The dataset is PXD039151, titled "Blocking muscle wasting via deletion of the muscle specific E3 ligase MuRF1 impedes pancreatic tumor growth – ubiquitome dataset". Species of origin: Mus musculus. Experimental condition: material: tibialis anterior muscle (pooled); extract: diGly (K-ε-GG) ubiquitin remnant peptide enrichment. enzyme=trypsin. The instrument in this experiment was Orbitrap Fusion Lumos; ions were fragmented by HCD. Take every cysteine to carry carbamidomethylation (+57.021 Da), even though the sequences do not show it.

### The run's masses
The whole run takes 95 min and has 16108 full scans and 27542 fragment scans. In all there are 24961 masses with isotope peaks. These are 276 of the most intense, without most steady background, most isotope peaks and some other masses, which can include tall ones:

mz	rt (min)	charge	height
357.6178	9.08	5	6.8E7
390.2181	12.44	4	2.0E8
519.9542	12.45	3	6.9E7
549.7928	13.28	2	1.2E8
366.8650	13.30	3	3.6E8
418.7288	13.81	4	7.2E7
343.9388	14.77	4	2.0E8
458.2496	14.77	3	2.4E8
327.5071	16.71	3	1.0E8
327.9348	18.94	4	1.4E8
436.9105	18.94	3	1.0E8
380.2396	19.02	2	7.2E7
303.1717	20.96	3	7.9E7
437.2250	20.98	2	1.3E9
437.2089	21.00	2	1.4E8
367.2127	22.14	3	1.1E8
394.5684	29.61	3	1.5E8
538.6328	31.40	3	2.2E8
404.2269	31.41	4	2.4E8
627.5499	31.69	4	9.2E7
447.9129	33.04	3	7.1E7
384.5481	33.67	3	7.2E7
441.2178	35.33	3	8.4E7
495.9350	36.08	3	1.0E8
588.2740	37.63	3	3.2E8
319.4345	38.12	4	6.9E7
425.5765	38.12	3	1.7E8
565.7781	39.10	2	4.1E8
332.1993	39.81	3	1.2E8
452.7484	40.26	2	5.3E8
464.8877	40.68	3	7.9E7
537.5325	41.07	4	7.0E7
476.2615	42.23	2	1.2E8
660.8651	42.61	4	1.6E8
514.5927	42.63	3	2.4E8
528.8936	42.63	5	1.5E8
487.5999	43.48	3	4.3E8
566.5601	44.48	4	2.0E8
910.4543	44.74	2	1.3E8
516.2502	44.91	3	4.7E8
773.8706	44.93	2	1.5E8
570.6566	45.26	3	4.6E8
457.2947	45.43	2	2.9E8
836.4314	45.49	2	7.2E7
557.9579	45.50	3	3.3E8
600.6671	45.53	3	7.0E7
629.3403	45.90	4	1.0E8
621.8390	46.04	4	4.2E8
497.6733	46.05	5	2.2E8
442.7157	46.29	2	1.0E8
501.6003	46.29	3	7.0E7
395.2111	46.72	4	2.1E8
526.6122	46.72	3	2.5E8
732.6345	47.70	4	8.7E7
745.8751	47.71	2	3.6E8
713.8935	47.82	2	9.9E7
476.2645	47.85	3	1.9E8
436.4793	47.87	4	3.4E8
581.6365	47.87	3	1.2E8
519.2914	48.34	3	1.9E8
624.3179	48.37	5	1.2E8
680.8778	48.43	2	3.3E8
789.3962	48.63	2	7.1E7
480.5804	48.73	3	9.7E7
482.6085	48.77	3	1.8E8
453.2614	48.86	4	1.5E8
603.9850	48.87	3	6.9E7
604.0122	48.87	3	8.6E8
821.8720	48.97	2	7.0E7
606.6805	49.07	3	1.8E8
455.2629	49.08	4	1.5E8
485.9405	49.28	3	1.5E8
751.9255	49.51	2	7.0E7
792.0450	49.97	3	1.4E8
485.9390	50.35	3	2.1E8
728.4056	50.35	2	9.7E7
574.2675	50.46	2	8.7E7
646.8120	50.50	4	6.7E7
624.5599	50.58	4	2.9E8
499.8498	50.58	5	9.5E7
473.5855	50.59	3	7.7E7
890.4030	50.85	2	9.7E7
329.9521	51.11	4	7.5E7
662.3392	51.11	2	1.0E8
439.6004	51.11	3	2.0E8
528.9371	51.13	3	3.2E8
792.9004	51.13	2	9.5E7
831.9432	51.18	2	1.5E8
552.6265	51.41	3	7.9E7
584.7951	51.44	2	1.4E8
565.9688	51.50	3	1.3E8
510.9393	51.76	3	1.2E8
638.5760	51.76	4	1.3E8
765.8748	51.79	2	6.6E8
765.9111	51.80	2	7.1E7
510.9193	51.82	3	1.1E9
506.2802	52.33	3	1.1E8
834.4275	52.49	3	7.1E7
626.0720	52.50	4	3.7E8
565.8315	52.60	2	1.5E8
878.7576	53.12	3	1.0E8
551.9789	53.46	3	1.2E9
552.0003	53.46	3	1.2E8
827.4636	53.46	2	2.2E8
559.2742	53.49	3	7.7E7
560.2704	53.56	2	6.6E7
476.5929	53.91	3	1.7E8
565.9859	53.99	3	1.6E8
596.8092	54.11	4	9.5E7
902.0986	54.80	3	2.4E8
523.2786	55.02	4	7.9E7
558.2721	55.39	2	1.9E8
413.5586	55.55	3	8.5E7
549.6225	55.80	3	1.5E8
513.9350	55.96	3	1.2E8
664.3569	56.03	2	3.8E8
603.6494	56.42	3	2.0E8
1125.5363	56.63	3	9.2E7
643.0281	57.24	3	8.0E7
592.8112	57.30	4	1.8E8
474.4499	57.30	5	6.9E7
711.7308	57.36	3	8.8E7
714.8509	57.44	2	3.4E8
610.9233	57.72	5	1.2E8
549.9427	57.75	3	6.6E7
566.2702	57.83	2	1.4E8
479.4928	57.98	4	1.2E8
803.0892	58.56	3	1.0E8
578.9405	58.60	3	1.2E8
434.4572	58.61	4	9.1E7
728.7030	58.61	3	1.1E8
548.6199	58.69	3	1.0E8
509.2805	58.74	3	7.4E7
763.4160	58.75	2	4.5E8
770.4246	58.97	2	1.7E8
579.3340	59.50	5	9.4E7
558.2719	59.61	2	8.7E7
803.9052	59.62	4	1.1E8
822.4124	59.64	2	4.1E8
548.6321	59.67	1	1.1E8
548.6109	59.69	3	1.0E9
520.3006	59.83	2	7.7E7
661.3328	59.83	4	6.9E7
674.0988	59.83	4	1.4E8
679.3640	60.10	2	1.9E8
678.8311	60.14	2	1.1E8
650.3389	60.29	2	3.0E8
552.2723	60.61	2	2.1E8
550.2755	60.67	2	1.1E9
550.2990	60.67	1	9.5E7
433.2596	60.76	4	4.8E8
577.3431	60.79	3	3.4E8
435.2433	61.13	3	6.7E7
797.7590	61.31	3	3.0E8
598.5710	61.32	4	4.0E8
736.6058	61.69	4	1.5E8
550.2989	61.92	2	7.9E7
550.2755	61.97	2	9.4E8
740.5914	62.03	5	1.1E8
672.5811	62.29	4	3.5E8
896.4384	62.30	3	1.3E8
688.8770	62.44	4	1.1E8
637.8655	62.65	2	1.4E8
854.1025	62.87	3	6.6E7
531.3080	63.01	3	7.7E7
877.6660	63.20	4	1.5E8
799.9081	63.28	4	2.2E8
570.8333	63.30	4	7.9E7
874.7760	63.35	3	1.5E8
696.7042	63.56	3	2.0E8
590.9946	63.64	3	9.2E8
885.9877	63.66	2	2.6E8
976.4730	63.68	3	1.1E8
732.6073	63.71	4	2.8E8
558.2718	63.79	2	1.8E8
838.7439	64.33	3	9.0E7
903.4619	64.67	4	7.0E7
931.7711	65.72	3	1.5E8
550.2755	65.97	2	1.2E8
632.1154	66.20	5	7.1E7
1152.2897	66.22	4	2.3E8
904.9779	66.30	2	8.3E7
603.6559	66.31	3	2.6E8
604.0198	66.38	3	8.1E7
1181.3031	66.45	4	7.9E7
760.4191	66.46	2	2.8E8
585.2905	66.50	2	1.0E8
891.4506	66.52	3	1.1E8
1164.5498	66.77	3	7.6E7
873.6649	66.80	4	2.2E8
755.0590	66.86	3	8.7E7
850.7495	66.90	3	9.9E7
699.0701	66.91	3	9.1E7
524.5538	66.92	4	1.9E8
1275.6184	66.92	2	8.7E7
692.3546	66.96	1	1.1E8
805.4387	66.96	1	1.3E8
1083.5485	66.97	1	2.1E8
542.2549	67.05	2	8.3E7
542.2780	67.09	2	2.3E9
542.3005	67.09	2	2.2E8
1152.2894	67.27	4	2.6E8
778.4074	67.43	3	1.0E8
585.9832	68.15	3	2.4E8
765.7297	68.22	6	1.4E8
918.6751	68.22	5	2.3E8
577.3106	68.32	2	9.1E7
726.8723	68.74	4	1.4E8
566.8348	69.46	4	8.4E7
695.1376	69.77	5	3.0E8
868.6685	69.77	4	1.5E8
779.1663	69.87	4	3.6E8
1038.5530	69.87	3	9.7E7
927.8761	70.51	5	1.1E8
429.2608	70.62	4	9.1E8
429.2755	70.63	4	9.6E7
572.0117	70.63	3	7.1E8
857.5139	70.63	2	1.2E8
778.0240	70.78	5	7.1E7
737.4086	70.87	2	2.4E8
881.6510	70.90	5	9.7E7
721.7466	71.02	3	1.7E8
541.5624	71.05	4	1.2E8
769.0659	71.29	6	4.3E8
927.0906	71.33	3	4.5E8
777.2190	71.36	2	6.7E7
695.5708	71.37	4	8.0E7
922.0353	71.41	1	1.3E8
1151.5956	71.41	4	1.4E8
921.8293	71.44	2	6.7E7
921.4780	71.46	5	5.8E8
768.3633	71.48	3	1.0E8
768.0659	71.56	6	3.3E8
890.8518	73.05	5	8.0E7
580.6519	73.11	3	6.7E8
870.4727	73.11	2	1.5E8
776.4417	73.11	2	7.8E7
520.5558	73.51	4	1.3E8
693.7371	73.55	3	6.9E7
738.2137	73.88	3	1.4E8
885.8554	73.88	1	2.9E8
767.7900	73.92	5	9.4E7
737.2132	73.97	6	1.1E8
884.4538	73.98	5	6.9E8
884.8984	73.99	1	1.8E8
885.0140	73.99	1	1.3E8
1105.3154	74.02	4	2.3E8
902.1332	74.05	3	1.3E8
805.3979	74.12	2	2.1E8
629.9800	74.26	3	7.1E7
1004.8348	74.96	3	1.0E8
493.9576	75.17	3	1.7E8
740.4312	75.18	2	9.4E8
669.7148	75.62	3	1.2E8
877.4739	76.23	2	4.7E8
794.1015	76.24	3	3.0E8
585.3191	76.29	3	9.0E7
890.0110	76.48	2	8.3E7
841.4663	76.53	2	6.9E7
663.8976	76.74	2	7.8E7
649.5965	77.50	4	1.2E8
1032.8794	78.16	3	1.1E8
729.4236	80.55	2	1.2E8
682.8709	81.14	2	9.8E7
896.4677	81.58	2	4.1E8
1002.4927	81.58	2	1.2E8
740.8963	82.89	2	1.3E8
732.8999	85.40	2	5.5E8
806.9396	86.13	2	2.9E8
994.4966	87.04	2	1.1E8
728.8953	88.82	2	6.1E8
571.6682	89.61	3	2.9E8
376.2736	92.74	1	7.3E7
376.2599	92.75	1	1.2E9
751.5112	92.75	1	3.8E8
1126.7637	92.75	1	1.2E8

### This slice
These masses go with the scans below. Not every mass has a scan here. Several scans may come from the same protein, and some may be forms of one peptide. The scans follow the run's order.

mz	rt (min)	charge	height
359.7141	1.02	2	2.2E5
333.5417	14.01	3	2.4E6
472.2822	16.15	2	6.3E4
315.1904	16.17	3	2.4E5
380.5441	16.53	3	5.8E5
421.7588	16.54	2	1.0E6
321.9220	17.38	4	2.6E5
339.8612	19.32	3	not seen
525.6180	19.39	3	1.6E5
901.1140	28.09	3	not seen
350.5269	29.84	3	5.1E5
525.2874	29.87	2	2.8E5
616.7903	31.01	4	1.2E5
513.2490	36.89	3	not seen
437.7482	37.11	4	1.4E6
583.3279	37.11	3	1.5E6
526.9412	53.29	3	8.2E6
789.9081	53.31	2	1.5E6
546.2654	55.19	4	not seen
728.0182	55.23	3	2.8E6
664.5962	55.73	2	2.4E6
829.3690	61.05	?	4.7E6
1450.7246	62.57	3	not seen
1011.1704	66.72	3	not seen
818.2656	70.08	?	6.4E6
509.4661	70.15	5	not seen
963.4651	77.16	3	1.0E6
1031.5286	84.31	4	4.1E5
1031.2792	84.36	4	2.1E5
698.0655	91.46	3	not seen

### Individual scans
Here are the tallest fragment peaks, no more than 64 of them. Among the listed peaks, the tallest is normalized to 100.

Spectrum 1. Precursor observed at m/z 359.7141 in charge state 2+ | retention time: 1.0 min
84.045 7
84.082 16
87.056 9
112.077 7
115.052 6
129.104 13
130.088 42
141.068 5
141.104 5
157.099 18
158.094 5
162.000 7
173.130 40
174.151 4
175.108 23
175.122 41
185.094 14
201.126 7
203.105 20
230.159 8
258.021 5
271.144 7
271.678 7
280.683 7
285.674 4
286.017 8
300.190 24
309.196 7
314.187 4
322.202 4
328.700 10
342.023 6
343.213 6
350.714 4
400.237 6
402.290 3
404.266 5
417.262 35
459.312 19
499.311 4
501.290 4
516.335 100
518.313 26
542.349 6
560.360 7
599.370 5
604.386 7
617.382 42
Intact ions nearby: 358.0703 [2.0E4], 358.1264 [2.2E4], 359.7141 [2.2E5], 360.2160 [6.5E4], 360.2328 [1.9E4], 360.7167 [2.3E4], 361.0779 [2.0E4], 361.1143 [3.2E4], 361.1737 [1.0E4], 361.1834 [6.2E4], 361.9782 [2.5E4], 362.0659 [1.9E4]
Candidate: TTVGKGR [fairly high]
Source protein: Uncharacterized protein (1700009J07Rik, Q9D4Z3)
Marked peaks:
175.12  y1
417.26  y4
516.34  y5
617.38  y6
309.20  y6^2+
203.11  b2
158.09  y1-NH3
343.21  y3-NH3
400.24  y4-NH3
499.31  y5-NH3
599.37  y6-H2O
300.19  y6-H2O^2+
185.09  b2-H2O
175.11  a2
350.71  precursor-H2O^2+
129.10  VG-CO internal
157.10  VG internal
173.13  TV-CO internal
201.13  TV internal
84.08  imm. K-NH3

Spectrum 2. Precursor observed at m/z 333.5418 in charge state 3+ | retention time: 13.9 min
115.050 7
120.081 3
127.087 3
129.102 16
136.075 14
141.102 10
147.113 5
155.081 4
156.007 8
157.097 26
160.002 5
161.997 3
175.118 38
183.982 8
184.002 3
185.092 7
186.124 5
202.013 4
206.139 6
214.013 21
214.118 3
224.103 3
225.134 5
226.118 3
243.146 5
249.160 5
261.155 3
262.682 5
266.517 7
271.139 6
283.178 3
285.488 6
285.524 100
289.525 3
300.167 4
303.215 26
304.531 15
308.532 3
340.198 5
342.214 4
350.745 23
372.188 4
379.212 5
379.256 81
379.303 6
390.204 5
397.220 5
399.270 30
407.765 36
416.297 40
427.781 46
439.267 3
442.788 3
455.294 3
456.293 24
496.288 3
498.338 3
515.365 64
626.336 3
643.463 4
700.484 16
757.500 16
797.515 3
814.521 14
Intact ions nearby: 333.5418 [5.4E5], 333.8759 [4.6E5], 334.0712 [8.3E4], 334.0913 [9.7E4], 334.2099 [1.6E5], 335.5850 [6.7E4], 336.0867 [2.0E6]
Candidate: SPGK(gg)VLKR [high]
Source protein: Triadin (Trdn, E9Q9K5)
Marked peaks:
175.12  y1
303.22  y2
416.30  y3
515.37  y4
757.50  y5
379.26  y5^2+
814.52  y6
407.77  y6^2+
456.29  y7^2+
304.53  y7^3+
185.09  b2
399.27  y3-NH3
498.34  y4-NH3
224.10  b3-H2O
157.10  a2
214.12  a3
127.09  PG-CO internal
155.08  PG internal
300.17  GK(gg) internal
342.21  K(gg)V internal
397.22  PGK(gg) internal
455.29  K(gg)VL internal
496.29  PGK(gg)V internal

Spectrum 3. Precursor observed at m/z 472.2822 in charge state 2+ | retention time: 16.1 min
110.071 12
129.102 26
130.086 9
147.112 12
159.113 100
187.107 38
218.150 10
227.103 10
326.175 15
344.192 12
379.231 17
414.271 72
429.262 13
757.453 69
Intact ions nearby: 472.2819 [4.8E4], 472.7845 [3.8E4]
Candidate: SVTK(gg)PVAK [high]
Source protein: Junctophilin-1 (Jph1, Q9ET80)
Marked peaks:
147.11  y1
218.15  y2
414.27  y4
757.45  y6
379.23  y6^2+
187.11  b2
129.10  y1-H2O
130.09  y1-NH3
159.11  a2
344.19  TK(gg) internal

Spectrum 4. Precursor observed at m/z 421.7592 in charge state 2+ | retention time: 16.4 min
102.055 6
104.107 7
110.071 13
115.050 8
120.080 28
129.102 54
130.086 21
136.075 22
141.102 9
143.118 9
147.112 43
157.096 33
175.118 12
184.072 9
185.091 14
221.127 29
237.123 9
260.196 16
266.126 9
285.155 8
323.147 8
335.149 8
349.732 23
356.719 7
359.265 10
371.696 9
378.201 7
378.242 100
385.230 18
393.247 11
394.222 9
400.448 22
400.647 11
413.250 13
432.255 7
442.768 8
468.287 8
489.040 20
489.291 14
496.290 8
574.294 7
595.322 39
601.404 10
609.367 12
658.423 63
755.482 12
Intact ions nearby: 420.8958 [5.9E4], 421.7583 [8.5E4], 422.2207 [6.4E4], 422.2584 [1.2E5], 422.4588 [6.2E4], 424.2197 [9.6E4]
Compared with scan 2, this peptide measures about 156.10 Da lighter. The peaks in common include scan 2's b2. Shifted by that mass: scan 2's y2 to 147.11 (y1 here), y3 to 260.20 (y2 here), y4 to 359.27 (y3 here), y5 to 601.40 (y4 here), y6 to 658.42 (y5 here).
Candidate: SPGK(gg)VLK [high]
Source protein: Triadin (Trdn, E9Q9K5)
Marked peaks:
147.11  y1
260.20  y2
359.27  y3
601.40  y4
658.42  y5
755.48  y6
378.24  y6^2+
185.09  b2
129.10  y1-H2O
130.09  y1-NH3
157.10  a2
496.29  PGK(gg)V internal
609.37  PGK(gg)VL internal

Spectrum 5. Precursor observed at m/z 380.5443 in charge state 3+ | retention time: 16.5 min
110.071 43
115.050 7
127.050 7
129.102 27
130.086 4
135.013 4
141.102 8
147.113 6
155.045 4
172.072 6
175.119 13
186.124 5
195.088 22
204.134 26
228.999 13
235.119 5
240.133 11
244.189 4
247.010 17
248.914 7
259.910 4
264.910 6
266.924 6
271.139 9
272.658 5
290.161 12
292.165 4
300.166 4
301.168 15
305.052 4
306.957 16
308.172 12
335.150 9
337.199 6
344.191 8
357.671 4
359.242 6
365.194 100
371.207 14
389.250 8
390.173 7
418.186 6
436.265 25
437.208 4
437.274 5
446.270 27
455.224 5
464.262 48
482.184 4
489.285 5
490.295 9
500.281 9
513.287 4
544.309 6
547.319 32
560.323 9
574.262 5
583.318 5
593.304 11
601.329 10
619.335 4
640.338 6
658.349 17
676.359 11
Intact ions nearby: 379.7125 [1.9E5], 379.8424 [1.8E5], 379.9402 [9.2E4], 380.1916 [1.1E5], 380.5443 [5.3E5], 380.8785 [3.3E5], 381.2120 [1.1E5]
Candidate: HGLGVETK(gg)GK [high]
Source protein: Junctophilin-1 (Jph1, Q9ET80)
Marked peaks:
147.11  y1
204.13  y2
446.27  y3
547.32  y4
676.36  y5
195.09  b2
308.17  b3
365.19  b4
464.26  b5
593.30  b6
129.10  y1-H2O
130.09  y1-NH3
186.12  y2-H2O
658.35  y5-H2O
290.16  b3-H2O
337.20  a4
436.27  a5
300.17  K(gg)G internal
344.19  TK(gg) internal
110.07  imm. H

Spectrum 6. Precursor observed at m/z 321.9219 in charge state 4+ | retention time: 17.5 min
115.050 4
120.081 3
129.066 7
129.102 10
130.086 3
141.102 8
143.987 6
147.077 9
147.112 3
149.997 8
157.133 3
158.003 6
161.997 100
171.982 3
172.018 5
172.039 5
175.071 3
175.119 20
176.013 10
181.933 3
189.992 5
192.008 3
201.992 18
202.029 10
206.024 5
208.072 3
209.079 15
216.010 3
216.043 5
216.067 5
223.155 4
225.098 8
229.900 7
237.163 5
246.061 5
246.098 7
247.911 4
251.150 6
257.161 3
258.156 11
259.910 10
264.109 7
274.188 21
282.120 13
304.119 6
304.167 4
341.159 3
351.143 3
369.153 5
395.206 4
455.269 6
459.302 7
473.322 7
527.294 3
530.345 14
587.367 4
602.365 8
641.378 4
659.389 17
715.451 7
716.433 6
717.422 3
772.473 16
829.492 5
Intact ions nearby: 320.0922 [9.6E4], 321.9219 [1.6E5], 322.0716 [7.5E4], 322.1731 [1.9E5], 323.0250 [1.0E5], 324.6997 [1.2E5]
Candidate: SSGSHLEAK(gg)VR [fairly high]
Source protein: Voltage-gated monoatomic cation channel TMEM109 (Tmem109, Q3UBX0)
Marked peaks:
175.12  y1
274.19  y2
587.37  y4
829.49  y6
527.29  y8^2+
175.07  b2
257.16  y2-NH3
147.08  a2

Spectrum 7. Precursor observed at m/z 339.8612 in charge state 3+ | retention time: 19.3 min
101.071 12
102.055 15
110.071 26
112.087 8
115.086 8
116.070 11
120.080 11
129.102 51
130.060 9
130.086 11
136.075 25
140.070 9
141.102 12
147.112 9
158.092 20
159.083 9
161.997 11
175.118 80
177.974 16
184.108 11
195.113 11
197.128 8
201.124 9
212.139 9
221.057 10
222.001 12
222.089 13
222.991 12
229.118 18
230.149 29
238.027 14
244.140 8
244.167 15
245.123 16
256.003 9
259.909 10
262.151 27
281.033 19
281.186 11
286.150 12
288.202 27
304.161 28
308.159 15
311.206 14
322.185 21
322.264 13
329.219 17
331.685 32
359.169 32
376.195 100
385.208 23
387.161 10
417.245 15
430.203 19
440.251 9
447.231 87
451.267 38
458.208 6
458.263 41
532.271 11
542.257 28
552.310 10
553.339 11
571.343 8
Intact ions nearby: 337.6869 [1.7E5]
Candidate: TKVEIANSR [high]
Source protein: Junctophilin-1 (Jph1, Q9ET80)
Marked peaks:
175.12  y1
262.15  y2
376.20  y3
447.23  y4
230.15  b2
329.22  b3
458.26  b4
571.34  b5
158.09  y1-NH3
244.14  y2-H2O
245.12  y2-NH3
359.17  y3-NH3
430.20  y4-NH3
212.14  b2-H2O
311.21  b3-H2O
440.25  b4-H2O
553.34  b5-H2O
201.12  VE-CO internal
229.12  VE internal
102.06  imm. E
112.09  imm. R-NH3

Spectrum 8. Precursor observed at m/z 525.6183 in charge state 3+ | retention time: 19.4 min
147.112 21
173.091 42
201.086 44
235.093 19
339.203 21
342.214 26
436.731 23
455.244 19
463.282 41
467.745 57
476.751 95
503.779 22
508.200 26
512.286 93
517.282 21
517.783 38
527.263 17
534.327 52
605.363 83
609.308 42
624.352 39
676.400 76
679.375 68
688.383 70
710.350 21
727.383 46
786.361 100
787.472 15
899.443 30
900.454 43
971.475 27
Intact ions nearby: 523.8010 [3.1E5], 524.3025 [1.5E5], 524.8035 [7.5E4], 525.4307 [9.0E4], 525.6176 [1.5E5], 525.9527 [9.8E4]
Candidate: AEQAKEEIAAASTKK [high]
Source protein: Triadin (Trdn, E9Q9K5)
Marked peaks:
147.11  y1
463.28  y4
534.33  y5
605.36  y6
676.40  y7
201.09  b2
786.36  b7
899.44  b8
679.38  y13-NH3^2+
173.09  a2

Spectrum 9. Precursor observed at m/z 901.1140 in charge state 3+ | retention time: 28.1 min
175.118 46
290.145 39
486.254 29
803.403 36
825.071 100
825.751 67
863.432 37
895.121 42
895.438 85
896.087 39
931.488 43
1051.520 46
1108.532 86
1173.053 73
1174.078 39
Candidate: unknown

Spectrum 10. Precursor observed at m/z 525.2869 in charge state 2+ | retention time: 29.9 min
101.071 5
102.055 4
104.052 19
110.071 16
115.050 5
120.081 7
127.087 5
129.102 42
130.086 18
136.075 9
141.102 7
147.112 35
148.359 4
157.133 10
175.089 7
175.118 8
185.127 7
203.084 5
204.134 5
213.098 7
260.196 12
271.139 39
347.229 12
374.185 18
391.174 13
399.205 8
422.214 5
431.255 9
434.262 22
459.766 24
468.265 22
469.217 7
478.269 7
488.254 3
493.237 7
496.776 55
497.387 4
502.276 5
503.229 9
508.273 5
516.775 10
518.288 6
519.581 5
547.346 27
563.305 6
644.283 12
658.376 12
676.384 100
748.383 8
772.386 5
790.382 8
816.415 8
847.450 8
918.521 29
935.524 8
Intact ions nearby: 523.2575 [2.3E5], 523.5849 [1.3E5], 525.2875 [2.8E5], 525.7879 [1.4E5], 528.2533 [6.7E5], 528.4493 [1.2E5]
Candidate: MK(gg)ELSSLK [high]
Source protein: ATP-binding cassette sub-family C member 9 (Abcc9, P70170)
Marked peaks:
147.11  y1
260.20  y2
347.23  y3
434.26  y4
547.35  y5
676.38  y6
918.52  y7
459.77  y7^2+
374.19  b2
503.23  b3
790.38  b6
129.10  y1-H2O
130.09  y1-NH3
658.38  y6-H2O
516.78  precursor-NH3^2+
102.06  imm. E
104.05  imm. M

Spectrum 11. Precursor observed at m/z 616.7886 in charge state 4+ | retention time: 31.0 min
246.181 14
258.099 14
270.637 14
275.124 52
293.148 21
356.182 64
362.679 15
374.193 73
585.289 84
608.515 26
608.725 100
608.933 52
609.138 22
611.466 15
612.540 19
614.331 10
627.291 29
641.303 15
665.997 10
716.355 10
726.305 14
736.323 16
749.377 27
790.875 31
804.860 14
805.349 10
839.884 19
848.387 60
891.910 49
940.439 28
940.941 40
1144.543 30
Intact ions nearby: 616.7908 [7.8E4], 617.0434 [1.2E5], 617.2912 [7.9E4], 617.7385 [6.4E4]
Candidate: HHVPNPSN(deam)GELHSQYHGYYVK [fairly high]
Source protein: Junctophilin-1 (Jph1, Q9ET80)
Marked peaks:
246.18  y2
1144.54  y9
641.30  y10^2+
790.88  y13^2+
848.39  y14^2+
891.91  y15^2+
940.44  y16^2+
627.29  y16^3+
275.12  b2
374.19  b3
585.29  b5
293.15  b5^2+
839.88  y14-NH3^2+
356.18  b3-H2O
612.54  precursor-NH3^4+
940.94  y16^2+ iso1

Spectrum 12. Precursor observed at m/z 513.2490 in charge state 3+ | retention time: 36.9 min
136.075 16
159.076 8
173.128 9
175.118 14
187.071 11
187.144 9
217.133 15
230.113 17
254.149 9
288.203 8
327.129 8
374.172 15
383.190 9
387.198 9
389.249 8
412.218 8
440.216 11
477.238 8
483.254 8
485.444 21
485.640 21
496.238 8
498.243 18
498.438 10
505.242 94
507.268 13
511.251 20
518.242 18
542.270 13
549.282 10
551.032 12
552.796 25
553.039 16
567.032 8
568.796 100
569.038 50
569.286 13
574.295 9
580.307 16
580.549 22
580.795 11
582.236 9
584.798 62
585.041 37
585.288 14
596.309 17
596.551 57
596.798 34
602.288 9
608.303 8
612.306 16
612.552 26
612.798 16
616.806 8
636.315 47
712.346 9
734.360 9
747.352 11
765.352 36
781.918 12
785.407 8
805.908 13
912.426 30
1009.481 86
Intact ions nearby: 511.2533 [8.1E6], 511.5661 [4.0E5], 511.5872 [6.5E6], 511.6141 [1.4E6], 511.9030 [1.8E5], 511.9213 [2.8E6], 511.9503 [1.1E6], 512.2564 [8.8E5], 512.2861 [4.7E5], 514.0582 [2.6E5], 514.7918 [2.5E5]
Candidate: AGEGTLPFESCKK(gg) [low]; or AGEGTLPFESCK(gg)K [low]
The peaks do not settle the modification site.
Source protein: ATP-binding cassette sub-family C member 9 (Abcc9, P70170)
Marked peaks (best match):
389.25  y2
549.28  y3
636.32  y4
765.35  y5
912.43  y6
1009.48  y7
505.24  y7^2+
612.31  y9^2+
747.35  y5-H2O
374.17  y5-H2O^2+
496.24  y7-H2O^2+
511.25  b6-H2O
608.30  b7-H2O
230.11  a3

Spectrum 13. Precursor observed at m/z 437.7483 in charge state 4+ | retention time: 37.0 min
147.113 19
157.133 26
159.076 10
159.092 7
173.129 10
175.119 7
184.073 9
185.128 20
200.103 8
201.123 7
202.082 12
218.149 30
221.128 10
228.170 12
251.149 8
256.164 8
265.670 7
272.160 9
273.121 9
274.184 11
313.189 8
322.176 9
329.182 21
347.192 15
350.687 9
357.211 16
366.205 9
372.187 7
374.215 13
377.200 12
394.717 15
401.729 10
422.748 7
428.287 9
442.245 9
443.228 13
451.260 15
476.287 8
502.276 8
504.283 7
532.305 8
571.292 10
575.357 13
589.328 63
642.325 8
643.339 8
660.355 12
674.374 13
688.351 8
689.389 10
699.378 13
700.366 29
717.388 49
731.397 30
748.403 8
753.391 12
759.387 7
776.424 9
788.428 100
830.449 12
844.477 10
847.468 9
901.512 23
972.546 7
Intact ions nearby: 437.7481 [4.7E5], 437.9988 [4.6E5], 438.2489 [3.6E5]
Candidate: VKVTFNSALAQK(gg)EAK [high]
Source protein: Integral membrane protein 2B (Itm2b, O89051)
Marked peaks:
147.11  y1
218.15  y2
347.19  y3
589.33  y4
717.39  y5
788.43  y6
394.72  y6^2+
901.51  y7
451.26  y7^2+
972.55  y8
228.17  b2
428.29  b4
575.36  b5
689.39  b6
776.42  b7
847.47  b8
201.12  y2-NH3
329.18  y3-H2O
699.38  y5-H2O
700.37  y5-NH3
350.69  y5-NH3^2+
830.45  b8-NH3
157.13  AL-CO internal
159.08  SA internal
184.07  NS-H2O internal
185.13  AL internal
200.10  AQ internal
202.08  NS internal
256.16  ALA internal
272.16  SAL internal
273.12  NSA internal
313.19  LAQ internal
372.19  K(gg)E internal
476.29  KVTF internal

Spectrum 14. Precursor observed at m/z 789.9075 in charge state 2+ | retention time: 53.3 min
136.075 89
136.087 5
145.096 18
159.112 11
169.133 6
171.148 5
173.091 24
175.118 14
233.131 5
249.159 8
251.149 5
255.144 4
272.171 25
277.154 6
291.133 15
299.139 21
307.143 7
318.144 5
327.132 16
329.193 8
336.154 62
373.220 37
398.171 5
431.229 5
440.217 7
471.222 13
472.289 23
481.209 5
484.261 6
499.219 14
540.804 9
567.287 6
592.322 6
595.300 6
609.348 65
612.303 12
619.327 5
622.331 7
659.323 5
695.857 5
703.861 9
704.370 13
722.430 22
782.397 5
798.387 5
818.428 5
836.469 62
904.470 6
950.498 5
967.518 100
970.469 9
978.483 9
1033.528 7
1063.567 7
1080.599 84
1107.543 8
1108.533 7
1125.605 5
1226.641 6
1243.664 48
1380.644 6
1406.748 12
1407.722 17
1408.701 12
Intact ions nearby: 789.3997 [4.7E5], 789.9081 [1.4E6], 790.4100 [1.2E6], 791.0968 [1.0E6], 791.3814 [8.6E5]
Candidate: TAYYLMNIHVTPR [high]
Source protein: 6-phosphofructo-2-kinase/fructose-2,6-bisphosphatase 1 (Pfkfb1, P70266)
Marked peaks:
175.12  y1
272.17  y2
373.22  y3
472.29  y4
609.35  y5
722.43  y6
836.47  y7
967.52  y8
484.26  y8^2+
1080.60  y9
540.80  y9^2+
1243.66  y10
622.33  y10^2+
703.86  y11^2+
173.09  b2
336.15  b3
499.22  b4
612.30  b5
970.47  b8
255.14  y2-NH3
592.32  y5-NH3
950.50  y8-NH3
1063.57  y9-NH3
1226.64  y10-NH3
318.14  b3-H2O
481.21  b4-H2O
145.10  a2
471.22  a4
249.16  YL-CO internal
251.15  IH internal
277.15  YL internal
299.14  YY-CO internal
327.13  YY internal
398.17  AYY internal
440.22  YYL internal
136.08  imm. Y
704.37  y11^2+ iso1

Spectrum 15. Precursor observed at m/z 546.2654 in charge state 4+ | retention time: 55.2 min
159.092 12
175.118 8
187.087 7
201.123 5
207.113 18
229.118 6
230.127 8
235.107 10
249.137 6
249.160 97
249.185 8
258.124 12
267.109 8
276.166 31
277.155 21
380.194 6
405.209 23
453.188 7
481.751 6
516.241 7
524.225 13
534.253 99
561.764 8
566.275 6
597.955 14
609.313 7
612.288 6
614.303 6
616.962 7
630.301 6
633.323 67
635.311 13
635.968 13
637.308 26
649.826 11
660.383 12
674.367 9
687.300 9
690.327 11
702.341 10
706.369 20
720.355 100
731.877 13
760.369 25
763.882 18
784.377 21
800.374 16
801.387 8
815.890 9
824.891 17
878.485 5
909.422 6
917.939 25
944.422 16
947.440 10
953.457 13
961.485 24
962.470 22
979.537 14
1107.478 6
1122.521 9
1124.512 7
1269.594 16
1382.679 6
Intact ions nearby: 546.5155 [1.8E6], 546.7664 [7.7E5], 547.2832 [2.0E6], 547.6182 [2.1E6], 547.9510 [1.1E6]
Candidate: LYAWEHIFCK(gg)SVEETR [high]
Source protein: ATP-binding cassette sub-family C member 9 (Abcc9, P70170)
Marked peaks:
175.12  y1
276.17  y2
405.21  y3
534.25  y4
633.32  y5
720.36  y6
481.75  y7^2+
1122.52  y8
561.76  y8^2+
1269.59  y9
635.31  y9^2+
1382.68  y10
760.37  y11^2+
917.94  y13^2+
612.29  y13^3+
953.46  y14^2+
635.97  y14^3+
690.33  y15^3+
277.16  b2
800.37  b6
824.89  b12^2+
516.24  y4-H2O
702.34  y6-H2O
909.42  y13-NH3^2+
815.89  b12-H2O^2+
249.16  a2
201.12  VE-CO internal
207.11  YA-CO internal
229.12  VE internal
230.13  AW-CO internal
235.11  YA internal
258.12  AW internal
267.11  EH internal
380.19  EHI internal
453.19  WEH internal
524.23  AWEH internal
566.28  WEHI internal
159.09  imm. W

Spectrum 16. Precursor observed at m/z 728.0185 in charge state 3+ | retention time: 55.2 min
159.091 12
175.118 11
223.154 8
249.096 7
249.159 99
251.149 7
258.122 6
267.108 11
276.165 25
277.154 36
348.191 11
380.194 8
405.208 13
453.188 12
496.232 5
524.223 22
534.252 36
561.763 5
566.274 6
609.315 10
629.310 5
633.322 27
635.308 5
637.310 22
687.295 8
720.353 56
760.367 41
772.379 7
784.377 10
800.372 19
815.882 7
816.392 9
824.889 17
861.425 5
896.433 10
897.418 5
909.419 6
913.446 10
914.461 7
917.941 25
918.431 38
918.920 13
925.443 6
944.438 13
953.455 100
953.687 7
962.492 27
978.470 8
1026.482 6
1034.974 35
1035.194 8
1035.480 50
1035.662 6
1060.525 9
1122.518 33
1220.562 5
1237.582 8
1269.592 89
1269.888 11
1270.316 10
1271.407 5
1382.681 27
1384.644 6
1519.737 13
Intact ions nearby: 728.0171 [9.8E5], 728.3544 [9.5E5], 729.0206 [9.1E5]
Same neutral mass as scan 15, in a different charge state and at about the same time. Shared peaks include scan 15's y8, y8^2+, y9, y9^2+, y10, y11^2+, y13^2+ and y14^2+.
Candidate: LYAWEHIFCK(gg)SVEETR [high]
Source protein: ATP-binding cassette sub-family C member 9 (Abcc9, P70170)
Marked peaks:
175.12  y1
276.17  y2
405.21  y3
534.25  y4
633.32  y5
720.35  y6
962.49  y7
1122.52  y8
561.76  y8^2+
1269.59  y9
635.31  y9^2+
1382.68  y10
1519.74  y11
760.37  y11^2+
917.94  y13^2+
953.46  y14^2+
1034.97  y15^2+
277.15  b2
348.19  b3
800.37  b6
913.45  b7
1060.53  b8
1220.56  b9
824.89  b12^2+
909.42  y13-NH3^2+
944.44  y14-H2O^2+
1026.48  y15-NH3^2+
815.88  b12-H2O^2+
816.39  b12-NH3^2+
249.16  a2
772.38  a6
223.15  HI-CO internal
249.10  EH-H2O internal
251.15  HI internal
258.12  AW internal
267.11  EH internal
380.19  EHI internal
453.19  WEH internal
524.22  AWEH internal
566.27  WEHI internal
159.09  imm. W
1035.48  y15^2+ iso1

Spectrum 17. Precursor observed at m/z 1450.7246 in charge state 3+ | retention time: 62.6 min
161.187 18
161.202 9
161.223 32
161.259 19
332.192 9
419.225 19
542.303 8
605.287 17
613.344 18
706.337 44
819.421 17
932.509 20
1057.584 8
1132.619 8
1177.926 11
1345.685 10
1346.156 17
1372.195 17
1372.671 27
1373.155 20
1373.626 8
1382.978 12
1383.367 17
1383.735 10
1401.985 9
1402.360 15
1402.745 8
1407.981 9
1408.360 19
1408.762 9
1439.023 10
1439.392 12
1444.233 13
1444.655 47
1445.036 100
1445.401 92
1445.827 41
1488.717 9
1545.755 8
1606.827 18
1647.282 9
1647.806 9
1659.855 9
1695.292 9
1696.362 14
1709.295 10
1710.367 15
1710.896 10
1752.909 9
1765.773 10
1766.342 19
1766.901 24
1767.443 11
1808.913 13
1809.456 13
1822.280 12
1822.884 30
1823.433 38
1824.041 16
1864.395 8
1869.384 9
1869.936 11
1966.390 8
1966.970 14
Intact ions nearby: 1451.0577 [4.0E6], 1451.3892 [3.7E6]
Candidate: (fo)-RCLFTLLGHLDYIRTTFFHHEYPWILSASDDQTIR [low]
Source protein: Coatomer subunit alpha (Copa, Q8CIE6), if the peptide is right
Marked peaks:
605.29  b4
706.34  b5
819.42  b6
932.51  b7
1647.81  y14-NH3
1445.04  precursor-NH3^3+

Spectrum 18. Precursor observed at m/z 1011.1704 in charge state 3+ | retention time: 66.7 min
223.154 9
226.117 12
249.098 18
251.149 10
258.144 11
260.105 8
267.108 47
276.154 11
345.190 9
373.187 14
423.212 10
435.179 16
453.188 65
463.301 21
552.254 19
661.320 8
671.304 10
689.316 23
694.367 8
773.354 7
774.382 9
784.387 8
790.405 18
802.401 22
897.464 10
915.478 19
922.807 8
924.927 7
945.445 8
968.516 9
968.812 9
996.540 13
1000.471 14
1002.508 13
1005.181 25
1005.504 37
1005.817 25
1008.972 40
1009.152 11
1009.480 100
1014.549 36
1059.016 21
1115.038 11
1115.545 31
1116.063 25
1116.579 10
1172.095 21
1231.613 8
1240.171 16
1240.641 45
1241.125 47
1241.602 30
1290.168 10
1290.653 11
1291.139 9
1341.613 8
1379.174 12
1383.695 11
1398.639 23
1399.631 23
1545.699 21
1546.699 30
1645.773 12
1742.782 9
Candidate: EHWVHILVPAGFVFGCYLDRKDDEK isolated at M+1 [high]
Source protein: NADH dehydrogenase [ubiquinone] 1 beta subcomplex subunit 1 (Ndufb1, P0DN34)
Marked peaks:
276.15  y2
790.41  y6
1341.61  y10
671.30  y10^2+
1398.64  y11
1545.70  y12
773.35  y12^2+
924.93  y15^2+
1008.97  y17^2+
1115.04  y19^2+
267.11  b2
453.19  b3
552.25  b4
689.32  b5
802.40  b6
915.48  b7
1014.55  b8
258.14  y2-H2O
1000.47  y17-NH3^2+
1231.61  y21-NH3^2+
249.10  b2-H2O
435.18  b3-H2O
784.39  b6-H2O
897.46  b7-H2O
996.54  b8-H2O
661.32  a5
226.12  PAG internal
373.19  PAGF internal
423.21  HWV internal
463.30  VHIL internal
1009.48  y17^2+ iso1
1115.55  y19^2+ iso1
1399.63  y11 iso1
1546.70  y12 iso1

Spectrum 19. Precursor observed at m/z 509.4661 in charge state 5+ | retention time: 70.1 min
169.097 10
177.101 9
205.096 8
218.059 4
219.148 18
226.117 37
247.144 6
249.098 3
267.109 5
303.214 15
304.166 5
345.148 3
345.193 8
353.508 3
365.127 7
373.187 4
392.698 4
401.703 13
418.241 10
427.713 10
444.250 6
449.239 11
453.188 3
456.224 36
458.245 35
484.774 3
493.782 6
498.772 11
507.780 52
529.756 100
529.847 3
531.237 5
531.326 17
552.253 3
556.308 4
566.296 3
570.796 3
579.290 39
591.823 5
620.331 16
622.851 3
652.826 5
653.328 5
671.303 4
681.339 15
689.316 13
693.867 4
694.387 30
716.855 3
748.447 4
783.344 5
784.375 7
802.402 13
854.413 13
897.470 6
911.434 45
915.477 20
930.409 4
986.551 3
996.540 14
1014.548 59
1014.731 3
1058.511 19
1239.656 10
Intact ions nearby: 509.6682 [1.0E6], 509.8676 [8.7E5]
Candidate: EHWVHILVPAGFVFGCYLDRK [high]
Source protein: NADH dehydrogenase [ubiquinone] 1 beta subcomplex subunit 1 (Ndufb1, P0DN34)
Marked peaks:
303.21  y2
418.24  y3
531.33  y4
694.39  y5
854.41  y6
427.71  y6^2+
911.43  y7
456.22  y7^2+
1058.51  y8
529.76  y8^2+
353.51  y8^3+
579.29  y9^2+
652.83  y10^2+
681.34  y11^2+
716.86  y12^2+
996.54  y17^2+
267.11  b2
453.19  b3
552.25  b4
689.32  b5
802.40  b6
401.70  b6^2+
915.48  b7
458.25  b7^2+
1014.55  b8
507.78  b8^2+
556.31  b9^2+
591.82  b10^2+
1239.66  b11
620.33  b11^2+
693.87  b12^2+
249.10  b2-H2O
671.30  b5-H2O
392.70  b6-H2O^2+
897.47  b7-H2O
449.24  b7-H2O^2+
498.77  b8-H2O^2+
986.55  a8
169.10  PA internal
177.10  GF-CO internal
205.10  GF internal
218.06  GC internal
219.15  FV-CO internal
226.12  PAG internal
247.14  FV internal
304.17  GFV internal
365.13  FGC internal
373.19  PAGF internal
653.33  y10^2+ iso1

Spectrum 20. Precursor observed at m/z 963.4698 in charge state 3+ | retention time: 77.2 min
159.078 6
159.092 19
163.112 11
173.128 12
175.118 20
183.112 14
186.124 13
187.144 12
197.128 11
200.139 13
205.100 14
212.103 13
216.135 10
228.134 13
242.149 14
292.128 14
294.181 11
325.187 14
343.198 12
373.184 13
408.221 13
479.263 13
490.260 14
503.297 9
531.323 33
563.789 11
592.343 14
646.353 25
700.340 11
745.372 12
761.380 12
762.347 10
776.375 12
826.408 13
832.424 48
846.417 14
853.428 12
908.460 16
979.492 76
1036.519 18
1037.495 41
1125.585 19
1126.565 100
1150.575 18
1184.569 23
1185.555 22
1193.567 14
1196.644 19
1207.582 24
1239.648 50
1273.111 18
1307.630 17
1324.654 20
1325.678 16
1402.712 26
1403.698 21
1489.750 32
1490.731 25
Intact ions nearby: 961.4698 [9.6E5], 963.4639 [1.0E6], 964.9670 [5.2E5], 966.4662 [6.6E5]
Candidate: KFNIEEFEFSQSYLFFWDKVER [high]
Source protein: Bleomycin hydrolase (Blmh, Q8R016)
Marked peaks:
175.12  y1
531.32  y4
646.35  y5
832.42  y6
979.49  y7
490.26  y7^2+
1126.57  y8
563.79  y8^2+
1239.65  y9
1402.71  y10
1489.75  y11
745.37  y11^2+
1193.57  y18^2+
503.30  b4
761.38  b6
908.46  b7
1037.50  b8
1184.57  b9
700.34  b11^2+
373.18  b3-NH3
200.14  NI-CO internal
228.13  NI internal
343.20  DKV internal
159.09  imm. W

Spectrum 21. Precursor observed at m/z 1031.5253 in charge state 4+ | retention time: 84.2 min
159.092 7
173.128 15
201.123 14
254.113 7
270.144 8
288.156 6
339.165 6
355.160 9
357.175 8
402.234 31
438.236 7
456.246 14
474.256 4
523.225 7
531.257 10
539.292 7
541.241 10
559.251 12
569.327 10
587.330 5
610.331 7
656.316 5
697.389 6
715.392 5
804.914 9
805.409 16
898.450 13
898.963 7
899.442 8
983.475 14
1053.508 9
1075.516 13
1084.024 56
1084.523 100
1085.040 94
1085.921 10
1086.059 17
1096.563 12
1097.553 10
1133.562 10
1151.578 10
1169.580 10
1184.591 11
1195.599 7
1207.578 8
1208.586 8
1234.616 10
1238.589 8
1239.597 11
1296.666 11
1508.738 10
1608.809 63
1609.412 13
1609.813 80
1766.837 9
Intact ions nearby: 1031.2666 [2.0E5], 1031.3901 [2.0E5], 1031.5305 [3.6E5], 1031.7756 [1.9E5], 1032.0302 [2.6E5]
Candidate: TVSSVLQSGFYSLSSLVTVPSSTWPSQ(deam)TVICNVAHPASK [low]; or TVSSVLQSGFYSLSSLVTVPSSTWPSQTVICNVAHPASK isolated at M+1 [very low]
The 1 Da shift has two readings: isotope or deamidation.
Source protein: Ig gamma-3 chain C region (P03987)
Marked peaks (best match):
402.23  y4
539.29  y5
610.33  y6
983.48  y9
1096.56  y10
1296.67  y12
1609.81  y15
805.41  y15^2+
898.45  y16^2+
1084.52  y20^2+
1184.59  y22^2+
201.12  b2
288.16  b3
474.26  b5
587.33  b6
715.39  b7
1169.58  b11
1075.52  y20-H2O^2+
270.14  b3-H2O
357.18  b4-H2O
456.25  b5-H2O
569.33  b6-H2O
697.39  b7-H2O
1151.58  b11-H2O
1238.59  b12-H2O
1239.60  b12-NH3
173.13  a2
559.25  PSSTW internal
159.09  imm. W

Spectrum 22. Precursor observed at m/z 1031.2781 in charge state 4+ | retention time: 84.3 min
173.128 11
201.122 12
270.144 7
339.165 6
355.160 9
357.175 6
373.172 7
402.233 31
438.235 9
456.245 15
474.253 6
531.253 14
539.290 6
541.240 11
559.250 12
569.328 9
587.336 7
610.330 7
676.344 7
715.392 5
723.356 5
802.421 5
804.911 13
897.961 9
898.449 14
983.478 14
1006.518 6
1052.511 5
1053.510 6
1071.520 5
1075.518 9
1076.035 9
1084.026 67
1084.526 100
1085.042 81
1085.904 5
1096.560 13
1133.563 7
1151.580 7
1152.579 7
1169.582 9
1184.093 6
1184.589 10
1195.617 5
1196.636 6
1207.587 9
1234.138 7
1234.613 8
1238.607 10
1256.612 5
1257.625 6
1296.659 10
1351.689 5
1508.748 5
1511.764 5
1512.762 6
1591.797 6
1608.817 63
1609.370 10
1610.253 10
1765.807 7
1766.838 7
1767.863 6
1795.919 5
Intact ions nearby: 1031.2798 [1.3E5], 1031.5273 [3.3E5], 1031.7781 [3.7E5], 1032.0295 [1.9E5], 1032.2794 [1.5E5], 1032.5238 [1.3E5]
Candidate: TVSSVLQSGFYSLSSLVTVPSSTWPSQTVICNVAHPASK [high]
Source protein: Ig gamma-3 chain C region (P03987)
Marked peaks:
402.23  y4
539.29  y5
610.33  y6
983.48  y9
1096.56  y10
1195.62  y11
1296.66  y12
1511.76  y14
1608.82  y15
804.91  y15^2+
897.96  y16^2+
1084.03  y20^2+
1133.56  y21^2+
1184.09  y22^2+
201.12  b2
474.25  b5
587.34  b6
715.39  b7
802.42  b8
1006.52  b10
1169.58  b11
1256.61  b12
1591.80  y15-NH3
1075.52  y20-NH3^2+
270.14  b3-H2O
357.18  b4-H2O
456.25  b5-H2O
569.33  b6-H2O
1151.58  b11-H2O
1238.61  b12-H2O
1351.69  b13-H2O
173.13  a2
373.17  PSST internal
559.25  PSSTW internal
1084.53  y20^2+ iso1
1152.58  b11-H2O iso1
1184.59  y22^2+ iso1
1257.63  b12 iso1
1512.76  y14 iso1

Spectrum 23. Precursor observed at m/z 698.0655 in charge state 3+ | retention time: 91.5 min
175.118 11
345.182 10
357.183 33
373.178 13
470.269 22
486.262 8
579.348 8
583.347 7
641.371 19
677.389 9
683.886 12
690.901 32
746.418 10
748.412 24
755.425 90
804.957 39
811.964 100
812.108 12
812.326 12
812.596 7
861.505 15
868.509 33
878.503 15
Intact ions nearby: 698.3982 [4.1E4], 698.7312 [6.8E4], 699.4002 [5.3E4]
Candidate: QVELIERDEVSLHKKLR [fairly high]
Source protein: E3 ubiquitin-protein ligase BRE1A (Rnf20, Q5DTM8)
Marked peaks:
175.12  y1
690.90  y11^2+
755.43  y12^2+
811.96  y13^2+
868.51  y14^2+
357.18  b3
470.27  b4
583.35  b5
746.42  y12-H2O^2+

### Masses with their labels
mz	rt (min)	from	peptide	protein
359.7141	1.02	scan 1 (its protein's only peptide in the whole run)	TTVGKGR	Uncharacterized protein (Q9D4Z3) (rests on one peptide)
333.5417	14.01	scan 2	SPGK(gg)VLKR	Trdn
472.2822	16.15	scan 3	SVTK(gg)PVAK	Jph1
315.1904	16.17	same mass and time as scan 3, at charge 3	SVTK(gg)PVAK	Jph1
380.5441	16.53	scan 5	HGLGVETK(gg)GK	Jph1
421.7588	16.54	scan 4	SPGK(gg)VLK	Trdn
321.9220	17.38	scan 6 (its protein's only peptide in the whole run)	SSGSHLEAK(gg)VR	Tmem109 (rests on one peptide)
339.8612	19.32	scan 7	TKVEIANSR	Jph1
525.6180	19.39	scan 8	AEQAKEEIAAASTKK	Trdn
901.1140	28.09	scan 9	unlabelled	-
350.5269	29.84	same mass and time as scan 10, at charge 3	MK(gg)ELSSLK	Abcc9
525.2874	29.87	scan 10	MK(gg)ELSSLK	Abcc9
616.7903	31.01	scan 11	HHVPNPSN(deam)GELHSQYHGYYVK	Jph1
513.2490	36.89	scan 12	AGEGTLPFESCKK(gg) (site uncertain)	Abcc9
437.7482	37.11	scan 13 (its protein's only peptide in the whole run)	VKVTFNSALAQK(gg)EAK	Itm2b (rests on one peptide)
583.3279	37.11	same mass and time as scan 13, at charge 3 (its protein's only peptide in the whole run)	VKVTFNSALAQK(gg)EAK	Itm2b (rests on one peptide)
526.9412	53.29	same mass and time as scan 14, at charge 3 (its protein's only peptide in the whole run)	TAYYLMNIHVTPR	Pfkfb1 (rests on one peptide)
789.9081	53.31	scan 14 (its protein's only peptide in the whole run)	TAYYLMNIHVTPR	Pfkfb1 (rests on one peptide)
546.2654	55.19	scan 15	LYAWEHIFCK(gg)SVEETR	Abcc9
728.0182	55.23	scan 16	LYAWEHIFCK(gg)SVEETR	Abcc9
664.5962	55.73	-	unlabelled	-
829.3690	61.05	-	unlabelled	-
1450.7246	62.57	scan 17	(fo)-RCLFTLLGHLDYIRTTFFHHEYPWILSASDDQTIR (only a guess)	Copa, if the peptide is right
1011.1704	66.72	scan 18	EHWVHILVPAGFVFGCYLDRKDDEK isolated at M+1	Ndufb1
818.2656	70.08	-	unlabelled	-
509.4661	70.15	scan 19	EHWVHILVPAGFVFGCYLDRK	Ndufb1
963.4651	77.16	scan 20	KFNIEEFEFSQSYLFFWDKVER	Blmh
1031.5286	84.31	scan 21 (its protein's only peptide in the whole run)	TVSSVLQSGFYSLSSLVTVPSSTWPSQ(deam)TVICNVAHPASK (uncertain)	Ig gamma-3 chain C region (P03987) (rests on one peptide)
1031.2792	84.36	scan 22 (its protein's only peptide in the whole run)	TVSSVLQSGFYSLSSLVTVPSSTWPSQTVICNVAHPASK	Ig gamma-3 chain C region (P03987) (rests on one peptide)
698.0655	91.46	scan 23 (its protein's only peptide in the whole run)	QVELIERDEVSLHKKLR	Rnf20 (rests on one peptide)

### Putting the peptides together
- Scans 2, 4 and 8: 3 peptides of Triadin (Trdn, E9Q9K5). These scans cover residues 27-34 and 420-434 of its 693 residues.
- Scans 3, 5, 7 and 11: 4 peptides of Junctophilin-1 (Jph1, Q9ET80). These scans cover residues 70-79, 372-380, 535-555 and 593-600 of its 660 residues.
- Scans 10, 12, 15 and 16: 3 peptides of ATP-binding cassette sub-family C member 9 (Abcc9, P70170). These scans cover residues 505-528 and 619-631 of its 1546 residues.
- Scans 18 and 19: 2 peptides of NADH dehydrogenase [ubiquinone] 1 beta subcomplex subunit 1 (Ndufb1, P0DN34). These scans cover residues 9-33 of its 57 residues.